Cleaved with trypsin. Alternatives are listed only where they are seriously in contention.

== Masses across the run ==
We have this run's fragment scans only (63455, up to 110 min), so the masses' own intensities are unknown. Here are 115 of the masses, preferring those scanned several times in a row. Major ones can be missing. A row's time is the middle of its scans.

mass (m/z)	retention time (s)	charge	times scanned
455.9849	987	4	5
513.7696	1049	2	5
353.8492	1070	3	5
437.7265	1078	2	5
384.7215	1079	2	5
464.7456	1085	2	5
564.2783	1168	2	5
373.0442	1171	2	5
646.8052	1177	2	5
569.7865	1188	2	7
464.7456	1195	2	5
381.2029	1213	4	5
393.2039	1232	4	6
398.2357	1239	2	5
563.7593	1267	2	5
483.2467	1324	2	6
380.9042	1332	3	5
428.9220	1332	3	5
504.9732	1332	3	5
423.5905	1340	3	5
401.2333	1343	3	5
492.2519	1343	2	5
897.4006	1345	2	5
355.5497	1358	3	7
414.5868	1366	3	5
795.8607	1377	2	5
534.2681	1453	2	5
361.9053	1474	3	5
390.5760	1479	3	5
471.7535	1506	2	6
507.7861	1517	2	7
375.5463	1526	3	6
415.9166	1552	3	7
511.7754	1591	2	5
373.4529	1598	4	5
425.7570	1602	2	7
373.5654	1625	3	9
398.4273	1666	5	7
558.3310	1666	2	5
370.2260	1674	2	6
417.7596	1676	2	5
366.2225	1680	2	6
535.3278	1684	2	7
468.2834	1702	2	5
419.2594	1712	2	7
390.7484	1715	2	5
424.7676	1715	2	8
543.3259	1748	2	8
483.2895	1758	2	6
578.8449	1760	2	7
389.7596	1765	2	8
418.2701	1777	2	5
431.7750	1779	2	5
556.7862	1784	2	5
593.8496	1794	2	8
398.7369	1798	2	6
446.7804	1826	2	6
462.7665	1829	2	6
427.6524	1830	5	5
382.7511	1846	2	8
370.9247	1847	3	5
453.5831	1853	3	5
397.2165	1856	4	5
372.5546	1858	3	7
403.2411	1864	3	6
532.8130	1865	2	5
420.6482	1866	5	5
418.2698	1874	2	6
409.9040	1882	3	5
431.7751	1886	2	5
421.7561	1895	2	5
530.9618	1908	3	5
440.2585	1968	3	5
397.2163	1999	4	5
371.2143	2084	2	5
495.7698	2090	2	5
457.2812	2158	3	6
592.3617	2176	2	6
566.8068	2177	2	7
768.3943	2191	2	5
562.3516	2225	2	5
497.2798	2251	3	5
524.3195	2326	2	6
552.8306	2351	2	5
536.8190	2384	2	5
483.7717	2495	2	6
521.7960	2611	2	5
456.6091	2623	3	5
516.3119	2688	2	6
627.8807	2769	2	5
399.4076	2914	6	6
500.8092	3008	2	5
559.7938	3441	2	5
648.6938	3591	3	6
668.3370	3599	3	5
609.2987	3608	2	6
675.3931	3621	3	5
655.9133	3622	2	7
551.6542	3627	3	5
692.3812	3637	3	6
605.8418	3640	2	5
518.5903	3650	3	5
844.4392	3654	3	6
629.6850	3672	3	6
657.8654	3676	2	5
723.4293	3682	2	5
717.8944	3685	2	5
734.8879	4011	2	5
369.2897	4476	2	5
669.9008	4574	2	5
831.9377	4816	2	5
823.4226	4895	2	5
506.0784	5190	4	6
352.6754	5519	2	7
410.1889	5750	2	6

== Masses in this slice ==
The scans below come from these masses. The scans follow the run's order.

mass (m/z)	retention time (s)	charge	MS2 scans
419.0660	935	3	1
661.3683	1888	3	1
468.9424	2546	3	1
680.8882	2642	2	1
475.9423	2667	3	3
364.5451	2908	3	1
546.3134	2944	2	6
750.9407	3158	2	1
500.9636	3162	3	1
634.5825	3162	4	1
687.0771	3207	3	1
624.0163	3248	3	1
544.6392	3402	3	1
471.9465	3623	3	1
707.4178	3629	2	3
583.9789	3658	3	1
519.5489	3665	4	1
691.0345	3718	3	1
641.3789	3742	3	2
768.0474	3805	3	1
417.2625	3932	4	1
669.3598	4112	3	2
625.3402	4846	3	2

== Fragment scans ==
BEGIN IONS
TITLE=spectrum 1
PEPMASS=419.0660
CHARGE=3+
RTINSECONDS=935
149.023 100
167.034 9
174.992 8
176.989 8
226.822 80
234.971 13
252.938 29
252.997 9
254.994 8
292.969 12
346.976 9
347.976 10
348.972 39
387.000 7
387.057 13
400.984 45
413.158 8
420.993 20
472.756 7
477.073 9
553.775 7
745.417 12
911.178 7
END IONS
Best match: no confident match

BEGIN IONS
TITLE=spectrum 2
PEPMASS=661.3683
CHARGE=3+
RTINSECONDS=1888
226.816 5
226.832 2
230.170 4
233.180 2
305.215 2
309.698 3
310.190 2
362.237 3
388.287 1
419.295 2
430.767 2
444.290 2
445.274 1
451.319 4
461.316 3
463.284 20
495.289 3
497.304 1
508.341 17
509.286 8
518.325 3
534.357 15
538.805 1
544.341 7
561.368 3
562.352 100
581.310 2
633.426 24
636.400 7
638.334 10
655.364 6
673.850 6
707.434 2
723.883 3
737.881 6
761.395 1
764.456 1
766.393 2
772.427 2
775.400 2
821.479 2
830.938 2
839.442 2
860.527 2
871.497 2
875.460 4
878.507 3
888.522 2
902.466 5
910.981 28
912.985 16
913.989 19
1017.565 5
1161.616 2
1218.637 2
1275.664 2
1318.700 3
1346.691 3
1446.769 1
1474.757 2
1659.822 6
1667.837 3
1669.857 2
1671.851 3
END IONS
Best match: (+304.21)-RPSSGVESGGGAQGK(+304.21) (high, 99%)
Peak annotations: 508.341 -> y2, 638.334 -> b11++, 509.286 -> b7++, 636.400 -> y3, 737.881 -> b13++, 673.850 -> b12++, 655.364 -> precursor-H2O+++, 1017.565 -> b7, 451.319 -> y1, 461.316 -> b1, 1318.700 -> a12, 1346.691 -> b12, 878.507 -> y7, 772.427 -> b5-NH3, 305.215 -> whole tag, 860.527 -> a6, 1161.616 -> b9, 707.434 -> y4, 1275.664 -> b11, 310.190 -> y3-NH3++, 1474.757 -> b13, 1218.637 -> b10, 581.310 -> b9++, 821.479 -> y6, 766.393 -> b14++, 888.522 -> b6, 871.497 -> b6-NH3, 761.395 -> y14++, 764.456 -> y5, 1446.769 -> a13

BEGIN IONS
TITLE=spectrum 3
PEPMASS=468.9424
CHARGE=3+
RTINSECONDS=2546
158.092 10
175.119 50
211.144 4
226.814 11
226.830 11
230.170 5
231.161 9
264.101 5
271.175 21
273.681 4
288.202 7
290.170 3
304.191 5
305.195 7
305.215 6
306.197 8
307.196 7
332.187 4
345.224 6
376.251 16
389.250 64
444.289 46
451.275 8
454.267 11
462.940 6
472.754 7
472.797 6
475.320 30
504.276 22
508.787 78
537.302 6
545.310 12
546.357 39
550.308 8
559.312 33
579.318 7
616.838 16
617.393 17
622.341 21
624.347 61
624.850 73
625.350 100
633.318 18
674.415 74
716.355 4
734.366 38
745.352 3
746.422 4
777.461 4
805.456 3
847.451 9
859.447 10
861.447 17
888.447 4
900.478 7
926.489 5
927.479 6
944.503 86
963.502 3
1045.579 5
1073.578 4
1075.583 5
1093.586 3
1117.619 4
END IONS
Best match: (+304.21)-RPLTEDTLR (high, 99%)
Peak annotations: 944.503 -> y8, 508.787 -> b6++, 389.250 -> y3, 175.119 -> y1, 734.366 -> y6, 559.312 -> b7++, 504.276 -> y4, 271.175 -> y2-NH3, 633.318 -> y5, 158.092 -> y1-NH3, 231.161 -> b1++, 847.451 -> y7, 550.308 -> b7-H2O++, 451.275 -> b5++, 472.754 -> y8++, 288.202 -> y2, 462.940 -> precursor-H2O+++, 305.215 -> whole tag, 927.479 -> y8-NH3, 926.489 -> y8-H2O, 1117.619 -> b7, 211.144 -> internal PL, 716.355 -> y6-H2O

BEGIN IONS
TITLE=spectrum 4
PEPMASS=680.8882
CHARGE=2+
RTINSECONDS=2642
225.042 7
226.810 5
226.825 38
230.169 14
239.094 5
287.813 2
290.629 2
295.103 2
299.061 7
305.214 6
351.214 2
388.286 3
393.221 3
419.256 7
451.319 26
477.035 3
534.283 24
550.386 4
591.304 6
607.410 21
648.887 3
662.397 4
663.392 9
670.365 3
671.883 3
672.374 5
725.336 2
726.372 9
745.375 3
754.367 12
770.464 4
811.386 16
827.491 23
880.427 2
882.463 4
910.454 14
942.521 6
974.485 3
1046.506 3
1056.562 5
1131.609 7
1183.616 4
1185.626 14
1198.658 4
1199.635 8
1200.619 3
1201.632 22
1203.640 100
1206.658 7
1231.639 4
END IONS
Best match: (+304.21)-NDGYGVK(+304.21) (high, 99%)
Peak annotations: 451.319 -> y1, 534.283 -> b2, 827.491 -> y5, 607.410 -> y3, 811.386 -> b5, 910.454 -> b6, 754.367 -> b4, 726.372 -> a4, 419.256 -> b1, 942.521 -> y6, 591.304 -> b3, 305.214 -> whole tag, 672.374 -> precursor-NH3++, 550.386 -> y2, 770.464 -> y4, 882.463 -> a6, 671.883 -> precursor-H2O++

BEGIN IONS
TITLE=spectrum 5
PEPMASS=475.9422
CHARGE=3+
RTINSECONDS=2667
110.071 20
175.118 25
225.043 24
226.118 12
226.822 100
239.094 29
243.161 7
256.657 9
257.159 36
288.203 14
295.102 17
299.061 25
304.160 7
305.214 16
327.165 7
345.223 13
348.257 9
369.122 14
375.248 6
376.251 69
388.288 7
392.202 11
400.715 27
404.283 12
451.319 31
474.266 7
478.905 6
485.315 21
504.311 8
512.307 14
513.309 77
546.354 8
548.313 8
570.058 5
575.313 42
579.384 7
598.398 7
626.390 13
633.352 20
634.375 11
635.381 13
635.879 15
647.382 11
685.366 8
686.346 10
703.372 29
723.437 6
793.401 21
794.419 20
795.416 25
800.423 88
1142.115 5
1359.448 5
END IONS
Best match: (+304.21)-AHLPQTEGLR (high, 99%)
Peak annotations: 800.423 -> y7, 513.309 -> b2, 376.251 -> b1, 575.313 -> y5, 257.159 -> b2++, 703.372 -> y6, 400.715 -> y7++, 175.118 -> y1, 485.315 -> a2, 110.071 -> imm H, 305.214 -> whole tag, 288.203 -> y2, 626.390 -> b3, 345.223 -> y3, 226.118 -> internal PQ, 392.202 -> y7-NH3++, 686.346 -> y6-NH3, 348.257 -> a1, 685.366 -> y6-H2O, 474.266 -> y4, 598.398 -> a3, 327.165 -> internal PQT

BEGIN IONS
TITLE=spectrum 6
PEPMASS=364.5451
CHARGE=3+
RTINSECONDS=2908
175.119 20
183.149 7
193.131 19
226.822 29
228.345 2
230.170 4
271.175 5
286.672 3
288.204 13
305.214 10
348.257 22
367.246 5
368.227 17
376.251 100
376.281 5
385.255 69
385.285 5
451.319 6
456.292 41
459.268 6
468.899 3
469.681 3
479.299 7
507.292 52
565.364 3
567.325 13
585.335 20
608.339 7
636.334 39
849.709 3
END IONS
Best match: (+304.21)-AMEAPLR (high, 99%)
Peak annotations: 376.251 -> b1, 385.255 -> y3, 507.292 -> b2, 456.292 -> y4, 636.334 -> b3, 348.257 -> a1, 175.119 -> y1, 585.335 -> y5, 193.131 -> y3++, 368.227 -> y3-NH3, 288.204 -> y2, 567.325 -> y5-H2O, 305.214 -> whole tag, 608.339 -> a3, 479.299 -> a2, 367.246 -> y3-H2O, 271.175 -> y2-NH3

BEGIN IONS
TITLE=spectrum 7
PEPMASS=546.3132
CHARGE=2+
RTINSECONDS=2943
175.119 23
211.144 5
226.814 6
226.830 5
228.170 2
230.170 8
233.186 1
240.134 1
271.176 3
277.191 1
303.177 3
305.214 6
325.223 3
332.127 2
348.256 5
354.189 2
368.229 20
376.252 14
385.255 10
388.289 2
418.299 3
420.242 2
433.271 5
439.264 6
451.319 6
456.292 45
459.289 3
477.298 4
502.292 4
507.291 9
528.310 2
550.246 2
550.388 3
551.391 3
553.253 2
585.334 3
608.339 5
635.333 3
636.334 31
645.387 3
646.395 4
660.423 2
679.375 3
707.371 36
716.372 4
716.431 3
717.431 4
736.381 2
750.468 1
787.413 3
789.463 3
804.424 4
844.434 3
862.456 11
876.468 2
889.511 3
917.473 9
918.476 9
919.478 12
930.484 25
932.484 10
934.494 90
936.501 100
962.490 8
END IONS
The same neutral mass as scan 6, in a different charge state. Recurring here: that scan's b1, b2, b3, y1, y3, y4 and y5.
Best match: (+304.21)-AMEAPLR (high, 99%)
Peak annotations: 456.292 -> y4, 707.371 -> b4, 636.334 -> b3, 175.119 -> y1, 368.229 -> y3-NH3, 376.252 -> b1, 385.255 -> y3, 507.291 -> b2, 439.264 -> y4-NH3, 305.214 -> whole tag, 348.256 -> a1, 608.339 -> a3, 716.372 -> y6, 804.424 -> b5, 679.375 -> a4, 585.334 -> y5, 271.176 -> y2-NH3, 332.127 -> internal MEA

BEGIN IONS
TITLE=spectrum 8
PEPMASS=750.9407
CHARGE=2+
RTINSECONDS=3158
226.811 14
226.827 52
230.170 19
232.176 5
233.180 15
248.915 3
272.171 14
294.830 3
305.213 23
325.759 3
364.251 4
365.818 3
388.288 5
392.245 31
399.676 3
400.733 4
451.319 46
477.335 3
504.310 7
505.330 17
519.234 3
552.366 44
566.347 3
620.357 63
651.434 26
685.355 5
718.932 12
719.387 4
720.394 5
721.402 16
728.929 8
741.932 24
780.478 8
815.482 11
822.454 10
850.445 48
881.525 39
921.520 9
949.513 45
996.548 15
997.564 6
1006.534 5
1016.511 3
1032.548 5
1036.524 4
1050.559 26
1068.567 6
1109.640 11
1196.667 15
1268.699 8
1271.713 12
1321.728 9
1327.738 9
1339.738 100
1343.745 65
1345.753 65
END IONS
Best match: (+304.21)-SLDTEVTK(+304.21) (high, 99%)
Peak annotations: 620.357 -> b3, 850.445 -> b5, 451.319 -> y1, 949.513 -> b6, 552.366 -> y2, 881.525 -> y5, 392.245 -> b1, 1050.559 -> b7, 651.434 -> y3, 741.932 -> precursor-H2O++, 305.213 -> whole tag, 505.330 -> b2, 721.402 -> b4, 996.548 -> y6, 1109.640 -> y7, 822.454 -> a5, 921.520 -> a6, 780.478 -> y4, 1032.548 -> b7-H2O, 364.251 -> a1, 477.335 -> a2

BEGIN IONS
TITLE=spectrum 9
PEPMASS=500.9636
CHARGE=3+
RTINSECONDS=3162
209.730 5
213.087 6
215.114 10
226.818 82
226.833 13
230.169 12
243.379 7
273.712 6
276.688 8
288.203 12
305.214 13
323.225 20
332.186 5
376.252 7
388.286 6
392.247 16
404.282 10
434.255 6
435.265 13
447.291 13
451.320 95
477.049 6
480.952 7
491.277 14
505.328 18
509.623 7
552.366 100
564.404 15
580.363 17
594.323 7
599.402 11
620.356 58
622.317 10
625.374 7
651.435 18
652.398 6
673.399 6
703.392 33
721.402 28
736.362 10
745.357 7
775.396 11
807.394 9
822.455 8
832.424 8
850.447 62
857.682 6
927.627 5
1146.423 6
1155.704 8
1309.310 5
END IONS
Same neutral mass as scan 8, at another charge and at about the same time. The peaks in common include scan 8's b1, b2, b3, b4, b5, y1, y2 and y3.
Best match: (+304.21)-SLDTEVTK(+304.21) (high, 99%)
Peak annotations: 552.366 -> y2, 451.320 -> y1, 850.447 -> b5, 620.356 -> b3, 703.392 -> b4-H2O, 721.402 -> b4, 651.435 -> y3, 505.328 -> b2, 392.247 -> b1, 305.214 -> whole tag, 276.688 -> y2++, 822.455 -> a5

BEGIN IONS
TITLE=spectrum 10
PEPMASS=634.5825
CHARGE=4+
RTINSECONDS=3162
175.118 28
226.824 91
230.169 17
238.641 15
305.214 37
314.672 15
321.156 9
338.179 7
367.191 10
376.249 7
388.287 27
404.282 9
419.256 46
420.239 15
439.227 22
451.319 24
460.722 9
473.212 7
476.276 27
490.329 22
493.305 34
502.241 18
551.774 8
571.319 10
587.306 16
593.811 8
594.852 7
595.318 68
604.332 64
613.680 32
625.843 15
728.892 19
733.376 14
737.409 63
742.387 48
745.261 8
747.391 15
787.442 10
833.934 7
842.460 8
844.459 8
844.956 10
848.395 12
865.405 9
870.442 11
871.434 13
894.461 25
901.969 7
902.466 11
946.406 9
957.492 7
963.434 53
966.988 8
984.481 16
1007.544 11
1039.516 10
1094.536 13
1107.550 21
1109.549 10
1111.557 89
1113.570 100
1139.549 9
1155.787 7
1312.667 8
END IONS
Best match: (+304.21)-NGQEDDVGK(+304.21)NQFGVTYR (high, 99%)
Peak annotations: 595.318 -> y5, 604.332 -> b3, 737.409 -> y10++, 963.434 -> b6, 742.387 -> y6, 419.256 -> b1, 305.214 -> whole tag, 175.118 -> y1, 476.276 -> b2, 439.227 -> y3, 728.892 -> y10-NH3++, 984.481 -> y8, 587.306 -> b3-NH3, 733.376 -> b4, 848.395 -> b5, 902.466 -> y13++ M+1, 870.442 -> y7, 844.956 -> y12++ M+1, 946.406 -> b6-NH3, 321.156 -> y2-NH3, 844.459 -> y12++, 338.179 -> y2, 901.969 -> y13++, 957.492 -> y14-H2O++

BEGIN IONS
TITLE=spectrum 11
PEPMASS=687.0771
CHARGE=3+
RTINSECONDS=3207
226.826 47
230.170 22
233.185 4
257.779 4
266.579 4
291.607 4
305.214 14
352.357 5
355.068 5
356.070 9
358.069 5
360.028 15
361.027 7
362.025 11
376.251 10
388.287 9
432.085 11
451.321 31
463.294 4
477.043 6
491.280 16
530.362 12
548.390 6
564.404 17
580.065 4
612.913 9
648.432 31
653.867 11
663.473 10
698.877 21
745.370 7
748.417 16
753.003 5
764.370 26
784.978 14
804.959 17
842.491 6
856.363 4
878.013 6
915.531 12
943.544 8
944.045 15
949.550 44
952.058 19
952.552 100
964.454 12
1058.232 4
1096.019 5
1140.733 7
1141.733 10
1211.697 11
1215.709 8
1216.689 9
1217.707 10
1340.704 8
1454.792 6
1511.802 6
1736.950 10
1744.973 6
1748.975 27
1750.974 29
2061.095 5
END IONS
Best match: (+304.21)-ADSADAEK(+304.21)VIK(+304.21) (high, 99%)
Peak annotations: 451.321 -> y1, 648.432 -> y6++, 764.370 -> b5, 698.877 -> b8++, 564.404 -> y2, 804.959 -> b10++, 748.417 -> b9++, 491.280 -> b2, 305.214 -> whole tag, 784.978 -> y9++, 964.454 -> b7, 663.473 -> y3, 376.251 -> b1, 612.913 -> y5++, 548.390 -> y4++, 842.491 -> y10++

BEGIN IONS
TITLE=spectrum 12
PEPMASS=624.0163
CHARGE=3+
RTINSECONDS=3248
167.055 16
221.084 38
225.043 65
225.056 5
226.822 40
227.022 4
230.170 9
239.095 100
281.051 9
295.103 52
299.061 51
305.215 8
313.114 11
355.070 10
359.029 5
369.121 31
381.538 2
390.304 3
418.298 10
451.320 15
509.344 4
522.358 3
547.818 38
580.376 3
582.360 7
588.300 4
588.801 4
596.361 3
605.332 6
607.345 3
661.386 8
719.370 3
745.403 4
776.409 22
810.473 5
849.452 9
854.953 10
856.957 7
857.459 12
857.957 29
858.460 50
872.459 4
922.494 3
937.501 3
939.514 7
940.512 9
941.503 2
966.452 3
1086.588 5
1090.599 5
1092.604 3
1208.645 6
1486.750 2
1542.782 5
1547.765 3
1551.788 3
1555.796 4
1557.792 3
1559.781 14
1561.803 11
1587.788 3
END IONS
Best match: (+304.21)-LQDDQRDLMK(+304.21) (fairly high, 90%)
Peak annotations: 547.818 -> y6++, 776.409 -> b4, 451.320 -> y1, 418.298 -> b1, 661.386 -> b3, 305.215 -> whole tag, 582.360 -> y2, 605.332 -> y7++, 810.473 -> y4, 588.801 -> b7++ M+1, 588.300 -> b7++, 390.304 -> a1

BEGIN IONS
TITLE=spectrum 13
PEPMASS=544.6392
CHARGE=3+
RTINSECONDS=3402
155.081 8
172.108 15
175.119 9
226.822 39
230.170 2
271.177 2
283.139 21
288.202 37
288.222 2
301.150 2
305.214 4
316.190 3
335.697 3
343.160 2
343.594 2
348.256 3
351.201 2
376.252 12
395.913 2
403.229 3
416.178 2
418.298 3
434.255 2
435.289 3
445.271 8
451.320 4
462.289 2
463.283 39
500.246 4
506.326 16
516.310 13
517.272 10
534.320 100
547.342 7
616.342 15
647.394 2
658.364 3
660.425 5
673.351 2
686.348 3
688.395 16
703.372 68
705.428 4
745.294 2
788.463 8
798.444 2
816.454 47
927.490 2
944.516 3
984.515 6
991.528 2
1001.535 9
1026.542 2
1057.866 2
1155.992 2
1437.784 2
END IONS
Best match: (+304.21)-ASAPGQISVNDLR (high, 99%)
Peak annotations: 534.320 -> b3, 703.372 -> y6, 816.454 -> b6, 463.283 -> b2, 288.202 -> y2, 283.139 -> internal PGQ, 506.326 -> a3, 688.395 -> b5, 616.342 -> y5, 516.310 -> b3-H2O, 376.252 -> b1, 517.272 -> y4, 175.119 -> y1, 1001.535 -> y9, 445.271 -> b2-H2O, 155.081 -> internal PG, 788.463 -> a6, 984.515 -> y9-NH3, 305.214 -> whole tag, 500.246 -> y4-NH3, 944.516 -> y8, 403.229 -> y3, 348.256 -> a1, 435.289 -> a2, 686.348 -> y6-NH3, 343.160 -> internal NDL, 416.178 -> internal SVND, 927.490 -> y8-NH3, 798.444 -> b6-H2O, 271.177 -> y2-NH3, 301.150 -> internal SVN

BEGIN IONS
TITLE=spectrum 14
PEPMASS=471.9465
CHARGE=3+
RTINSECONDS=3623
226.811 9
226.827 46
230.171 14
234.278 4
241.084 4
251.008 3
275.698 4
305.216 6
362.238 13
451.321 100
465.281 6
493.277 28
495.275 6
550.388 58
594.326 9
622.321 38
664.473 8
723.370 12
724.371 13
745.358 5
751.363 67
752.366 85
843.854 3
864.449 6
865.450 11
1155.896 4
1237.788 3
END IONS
Best match: (+304.21)-GMEEIVK(+304.21) (high, 99%)
Peak annotations: 451.321 -> y1, 751.363 -> b4, 550.388 -> y2, 622.321 -> b3, 493.277 -> b2, 362.238 -> b1, 723.370 -> a4, 594.326 -> a3, 864.449 -> b5, 305.216 -> whole tag, 465.281 -> a2, 275.698 -> y2++

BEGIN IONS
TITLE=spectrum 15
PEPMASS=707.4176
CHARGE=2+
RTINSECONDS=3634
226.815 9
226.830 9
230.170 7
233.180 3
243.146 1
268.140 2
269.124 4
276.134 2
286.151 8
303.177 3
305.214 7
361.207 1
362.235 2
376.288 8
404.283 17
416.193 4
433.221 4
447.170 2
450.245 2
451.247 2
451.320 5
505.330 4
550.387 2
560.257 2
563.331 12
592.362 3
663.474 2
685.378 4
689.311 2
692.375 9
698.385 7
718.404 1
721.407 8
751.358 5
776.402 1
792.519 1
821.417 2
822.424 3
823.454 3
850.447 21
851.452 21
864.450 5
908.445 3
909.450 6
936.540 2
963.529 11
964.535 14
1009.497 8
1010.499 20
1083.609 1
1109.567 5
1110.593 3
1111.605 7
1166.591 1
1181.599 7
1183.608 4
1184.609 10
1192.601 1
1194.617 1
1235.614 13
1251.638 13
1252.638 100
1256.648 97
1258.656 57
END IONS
Same neutral mass as scan 14, in a different charge state and at about the same time. The peaks in common include that scan's b1, b4, b5, y1 and y2.
Best match: (+304.21)-GMEEIVK(+304.21) (fairly high, 90%)
Peak annotations: 963.529 -> b6, 305.214 -> whole tag, 751.358 -> b4, 451.320 -> y1, 864.450 -> b5, 550.387 -> y2, 362.235 -> b1, 663.474 -> y3, 792.519 -> y4
Another precursor seems to contribute: (+304.21)-VTSEELFQR/2 at m/z 706.89, with 303.177 -> y2, 450.245 -> y3, 505.330 -> b2, 563.331 -> y4, 592.362 -> b3, 692.375 -> y5, 721.407 -> b4, 821.417 -> y6, 850.447 -> b5, 908.445 -> y7, 1009.497 -> y8

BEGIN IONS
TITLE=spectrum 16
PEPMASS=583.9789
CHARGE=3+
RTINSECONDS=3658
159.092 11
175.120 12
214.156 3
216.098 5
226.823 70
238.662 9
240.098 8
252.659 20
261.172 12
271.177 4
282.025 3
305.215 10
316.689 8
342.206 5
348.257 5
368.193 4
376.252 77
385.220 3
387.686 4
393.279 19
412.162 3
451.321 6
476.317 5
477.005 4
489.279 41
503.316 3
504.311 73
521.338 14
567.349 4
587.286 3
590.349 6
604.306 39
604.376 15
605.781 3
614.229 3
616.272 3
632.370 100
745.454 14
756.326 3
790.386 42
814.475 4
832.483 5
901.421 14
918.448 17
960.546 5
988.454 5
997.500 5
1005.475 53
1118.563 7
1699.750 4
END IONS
Best match: (+304.21)-AQQISQWDSNLR (high, 99%)
Peak annotations: 632.370 -> b3, 376.252 -> b1, 504.311 -> b2, 1005.475 -> y8, 790.386 -> y6, 489.279 -> y4, 604.306 -> y5, 918.448 -> y7, 604.376 -> a3, 745.454 -> b4, 901.421 -> y7-NH3, 175.120 -> y1, 159.092 -> imm W, 305.215 -> whole tag, 1118.563 -> y9, 988.454 -> y8-NH3, 476.317 -> a2, 960.546 -> b6, 348.257 -> a1, 216.098 -> internal SQ, 832.483 -> b5, 814.475 -> b5-H2O, 271.177 -> y2-NH3, 385.220 -> y3-NH3

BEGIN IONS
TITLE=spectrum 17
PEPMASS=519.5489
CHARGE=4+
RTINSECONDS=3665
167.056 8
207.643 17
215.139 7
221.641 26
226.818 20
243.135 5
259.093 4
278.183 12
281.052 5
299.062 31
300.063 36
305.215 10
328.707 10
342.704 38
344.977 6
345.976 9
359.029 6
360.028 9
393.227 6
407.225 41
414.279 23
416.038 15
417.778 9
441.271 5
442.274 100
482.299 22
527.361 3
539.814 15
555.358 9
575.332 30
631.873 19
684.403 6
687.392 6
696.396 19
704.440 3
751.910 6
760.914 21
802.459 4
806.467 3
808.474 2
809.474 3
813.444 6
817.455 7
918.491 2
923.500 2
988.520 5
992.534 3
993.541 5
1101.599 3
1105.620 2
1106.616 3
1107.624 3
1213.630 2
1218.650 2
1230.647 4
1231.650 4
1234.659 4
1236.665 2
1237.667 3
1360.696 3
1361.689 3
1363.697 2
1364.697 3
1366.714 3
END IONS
Best match: (+304.21)-HLEELADEINK(+304.21)R (high, 99%)
Peak annotations: 442.274 -> b1, 407.225 -> b4++, 342.704 -> b3++, 575.332 -> y7++, 221.641 -> b1++, 414.279 -> a1, 482.299 -> y5++, 760.914 -> y10++, 631.873 -> y8++, 696.396 -> y9++, 539.814 -> y6++, 278.183 -> b2++, 305.215 -> whole tag, 555.358 -> b2, 417.778 -> y4++, 215.139 -> internal LE-CO, 817.455 -> y11++, 813.444 -> b4, 684.403 -> b3, 687.392 -> y9-H2O++, 751.910 -> y10-H2O++, 243.135 -> internal LE, 259.093 -> internal EE, 704.440 -> y3-NH3, 527.361 -> a2

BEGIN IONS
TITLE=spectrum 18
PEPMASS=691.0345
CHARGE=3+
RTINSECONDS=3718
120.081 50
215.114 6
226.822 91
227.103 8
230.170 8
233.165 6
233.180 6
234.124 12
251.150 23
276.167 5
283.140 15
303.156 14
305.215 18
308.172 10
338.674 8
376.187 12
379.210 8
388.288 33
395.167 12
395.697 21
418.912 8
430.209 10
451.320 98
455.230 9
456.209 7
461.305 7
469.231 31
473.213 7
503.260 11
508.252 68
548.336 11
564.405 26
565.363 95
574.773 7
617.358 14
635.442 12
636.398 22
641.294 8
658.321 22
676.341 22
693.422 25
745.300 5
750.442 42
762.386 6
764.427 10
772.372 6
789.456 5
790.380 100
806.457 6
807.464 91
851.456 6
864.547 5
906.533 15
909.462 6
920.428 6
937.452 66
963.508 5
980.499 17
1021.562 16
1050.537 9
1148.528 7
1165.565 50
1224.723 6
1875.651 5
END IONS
Best match: LHGAEPANFLDVGGGANK(+304.21) (high, 99%)
Peak annotations: 790.380 -> b8, 451.320 -> y1, 565.363 -> y2, 807.464 -> y6, 508.252 -> b5, 937.452 -> b9, 1165.565 -> b11, 120.081 -> imm F, 750.442 -> y5, 469.231 -> b9++, 693.422 -> y4, 251.150 -> b2, 676.341 -> b7, 658.321 -> internal PANFLD, 636.398 -> y3, 395.697 -> b8++, 305.215 -> whole tag, 1021.562 -> y8, 906.533 -> y7, 283.140 -> internal PAN, 303.156 -> b6++, 376.187 -> internal FLD, 395.167 -> internal HGAE, 548.336 -> y2-NH3, 308.172 -> b3, 430.209 -> internal PANF, 1050.537 -> b10, 338.674 -> b7++, 227.103 -> internal EP, 379.210 -> b4, 1148.528 -> b11-NH3, 574.773 -> b11-NH3++, 762.386 -> a8, 772.372 -> b8-H2O, 909.462 -> a9, 920.428 -> b9-NH3

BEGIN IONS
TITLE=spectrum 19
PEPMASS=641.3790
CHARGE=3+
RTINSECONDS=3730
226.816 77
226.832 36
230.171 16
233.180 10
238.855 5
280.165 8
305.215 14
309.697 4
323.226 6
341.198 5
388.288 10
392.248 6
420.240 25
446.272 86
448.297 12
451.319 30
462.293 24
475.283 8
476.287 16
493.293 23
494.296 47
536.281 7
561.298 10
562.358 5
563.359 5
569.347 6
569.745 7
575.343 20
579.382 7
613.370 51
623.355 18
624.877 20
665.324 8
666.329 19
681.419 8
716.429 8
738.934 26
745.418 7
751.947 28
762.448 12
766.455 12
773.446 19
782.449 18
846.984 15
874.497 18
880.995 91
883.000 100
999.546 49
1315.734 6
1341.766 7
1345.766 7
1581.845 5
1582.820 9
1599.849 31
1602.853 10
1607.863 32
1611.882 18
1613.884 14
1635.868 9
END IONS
Best match: (+304.21)-N(+0.98)AK(+304.21)PEVLDSIAR (high, 99%)
Peak annotations: 446.272 -> y4, 999.546 -> y9, 751.947 -> y11++, 738.934 -> b8++, 420.240 -> b1, 462.293 -> b3++, 624.877 -> b6++, 575.343 -> b5++, 773.446 -> y7, 782.449 -> b9++, 874.497 -> b11++, 305.215 -> whole tag, 561.298 -> y5, 681.419 -> b7++, 716.429 -> y10++, 392.248 -> a1

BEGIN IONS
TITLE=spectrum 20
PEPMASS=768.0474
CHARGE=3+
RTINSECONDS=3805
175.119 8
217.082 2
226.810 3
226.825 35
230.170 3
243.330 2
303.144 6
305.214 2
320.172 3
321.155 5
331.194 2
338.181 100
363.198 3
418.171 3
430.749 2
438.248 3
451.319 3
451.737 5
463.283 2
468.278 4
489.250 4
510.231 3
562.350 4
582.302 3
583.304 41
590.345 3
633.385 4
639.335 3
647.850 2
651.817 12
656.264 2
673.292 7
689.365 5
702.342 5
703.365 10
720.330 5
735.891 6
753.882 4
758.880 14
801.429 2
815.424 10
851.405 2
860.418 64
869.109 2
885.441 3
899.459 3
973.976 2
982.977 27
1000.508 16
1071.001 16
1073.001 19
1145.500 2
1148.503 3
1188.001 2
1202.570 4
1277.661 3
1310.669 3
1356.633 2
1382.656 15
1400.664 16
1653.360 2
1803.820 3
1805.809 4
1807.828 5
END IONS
Best match: (+304.21)-YDYRPTSDTLIYGDYR (high, 99%)
Peak annotations: 338.181 -> y2, 860.418 -> y14++, 583.304 -> b2, 982.977 -> b14++, 1400.664 -> y12, 1000.508 -> y8, 1382.656 -> y12-H2O, 758.880 -> b10++, 651.817 -> b8++, 815.424 -> b11++, 175.119 -> y1, 673.292 -> y5, 702.342 -> b9++, 321.155 -> y2-NH3, 451.737 -> b4++, 1202.570 -> y10, 468.278 -> b1, 320.172 -> y2-H2O, 885.441 -> b4-NH3, 899.459 -> y7, 510.231 -> y4, 656.264 -> y5-NH3, 305.214 -> whole tag, 973.976 -> b14-H2O++, 851.405 -> y14-H2O++, 217.082 -> internal DT

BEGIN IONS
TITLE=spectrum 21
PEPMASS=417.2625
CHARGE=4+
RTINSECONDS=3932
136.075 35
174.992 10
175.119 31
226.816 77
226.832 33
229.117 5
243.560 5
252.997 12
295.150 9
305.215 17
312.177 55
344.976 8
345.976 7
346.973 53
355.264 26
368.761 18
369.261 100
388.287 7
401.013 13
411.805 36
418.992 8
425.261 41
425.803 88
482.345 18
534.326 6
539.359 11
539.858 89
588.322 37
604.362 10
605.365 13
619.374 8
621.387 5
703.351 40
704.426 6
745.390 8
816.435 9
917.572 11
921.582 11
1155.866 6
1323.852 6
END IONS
Best match: (+304.21)-K(+304.21)LLDYLHR (high, 99%)
Peak annotations: 369.261 -> b1++, 539.858 -> b4++, 425.803 -> b2++, 312.177 -> y2, 425.261 -> y3, 703.351 -> y5, 588.322 -> y4, 136.075 -> imm Y, 175.119 -> y1, 482.345 -> b3++, 305.215 -> whole tag, 816.435 -> y6, 295.150 -> y2-NH3, 621.387 -> b5++, 229.117 -> internal LD

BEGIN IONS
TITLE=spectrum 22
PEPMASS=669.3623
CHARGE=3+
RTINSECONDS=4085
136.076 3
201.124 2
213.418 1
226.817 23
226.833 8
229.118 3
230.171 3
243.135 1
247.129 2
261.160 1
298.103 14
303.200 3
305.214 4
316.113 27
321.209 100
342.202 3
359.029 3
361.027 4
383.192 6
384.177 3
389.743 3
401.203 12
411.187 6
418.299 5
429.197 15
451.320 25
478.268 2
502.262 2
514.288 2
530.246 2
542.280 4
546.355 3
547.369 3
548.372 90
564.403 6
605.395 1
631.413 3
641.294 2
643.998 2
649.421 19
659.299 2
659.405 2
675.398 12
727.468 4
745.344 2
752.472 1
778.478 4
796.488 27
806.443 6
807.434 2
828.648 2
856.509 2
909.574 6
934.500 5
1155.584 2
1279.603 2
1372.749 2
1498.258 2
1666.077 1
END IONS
Best match: (+304.21)-LQEMQSEEYLK(+304.21) (fairly high, 90%)
Peak annotations: 451.320 -> y1, 675.398 -> b3, 564.403 -> y2, 806.443 -> b4, 934.500 -> b5, 418.299 -> b1, 727.468 -> y3, 305.214 -> whole tag, 546.355 -> b2, 136.076 -> imm Y, 856.509 -> y4, 1279.603 -> b8

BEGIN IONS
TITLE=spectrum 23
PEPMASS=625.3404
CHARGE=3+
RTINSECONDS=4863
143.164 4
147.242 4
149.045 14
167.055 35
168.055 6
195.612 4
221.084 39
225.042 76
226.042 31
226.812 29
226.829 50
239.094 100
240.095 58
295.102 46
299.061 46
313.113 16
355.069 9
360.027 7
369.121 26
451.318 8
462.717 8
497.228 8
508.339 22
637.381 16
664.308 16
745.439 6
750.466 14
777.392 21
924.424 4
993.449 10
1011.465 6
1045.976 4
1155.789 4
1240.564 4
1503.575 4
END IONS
Best match: (+304.21)-EDDLM(+15.99)SILEGK(+304.21) (high, 99%)
Peak annotations: 508.339 -> y2, 777.392 -> b4, 637.381 -> y3, 664.308 -> b3, 750.466 -> y4, 993.449 -> b6-H2O, 451.318 -> y1, 1011.465 -> b6, 924.424 -> b5

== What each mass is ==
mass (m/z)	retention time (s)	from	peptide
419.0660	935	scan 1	no label
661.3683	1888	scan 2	(+304.21)-RPSSGVESGGGAQGK(+304.21)
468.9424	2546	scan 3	(+304.21)-RPLTEDTLR
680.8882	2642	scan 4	(+304.21)-NDGYGVK(+304.21)
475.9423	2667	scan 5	(+304.21)-AHLPQTEGLR
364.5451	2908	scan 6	(+304.21)-AMEAPLR
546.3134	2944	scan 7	(+304.21)-AMEAPLR
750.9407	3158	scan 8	(+304.21)-SLDTEVTK(+304.21)
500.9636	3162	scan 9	(+304.21)-SLDTEVTK(+304.21)
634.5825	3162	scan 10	(+304.21)-NGQEDDVGK(+304.21)NQFGVTYR
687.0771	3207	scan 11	(+304.21)-ADSADAEK(+304.21)VIK(+304.21)
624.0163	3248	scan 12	(+304.21)-LQDDQRDLMK(+304.21)
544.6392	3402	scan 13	(+304.21)-ASAPGQISVNDLR
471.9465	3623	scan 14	(+304.21)-GMEEIVK(+304.21)
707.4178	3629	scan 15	(+304.21)-GMEEIVK(+304.21)
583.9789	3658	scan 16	(+304.21)-AQQISQWDSNLR
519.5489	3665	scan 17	(+304.21)-HLEELADEINK(+304.21)R
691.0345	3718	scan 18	LHGAEPANFLDVGGGANK(+304.21)
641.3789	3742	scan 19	(+304.21)-N(+0.98)AK(+304.21)PEVLDSIAR
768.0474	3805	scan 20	(+304.21)-YDYRPTSDTLIYGDYR
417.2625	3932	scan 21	(+304.21)-K(+304.21)LLDYLHR
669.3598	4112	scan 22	(+304.21)-LQEMQSEEYLK(+304.21)
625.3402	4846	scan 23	(+304.21)-EDDLM(+15.99)SILEGK(+304.21)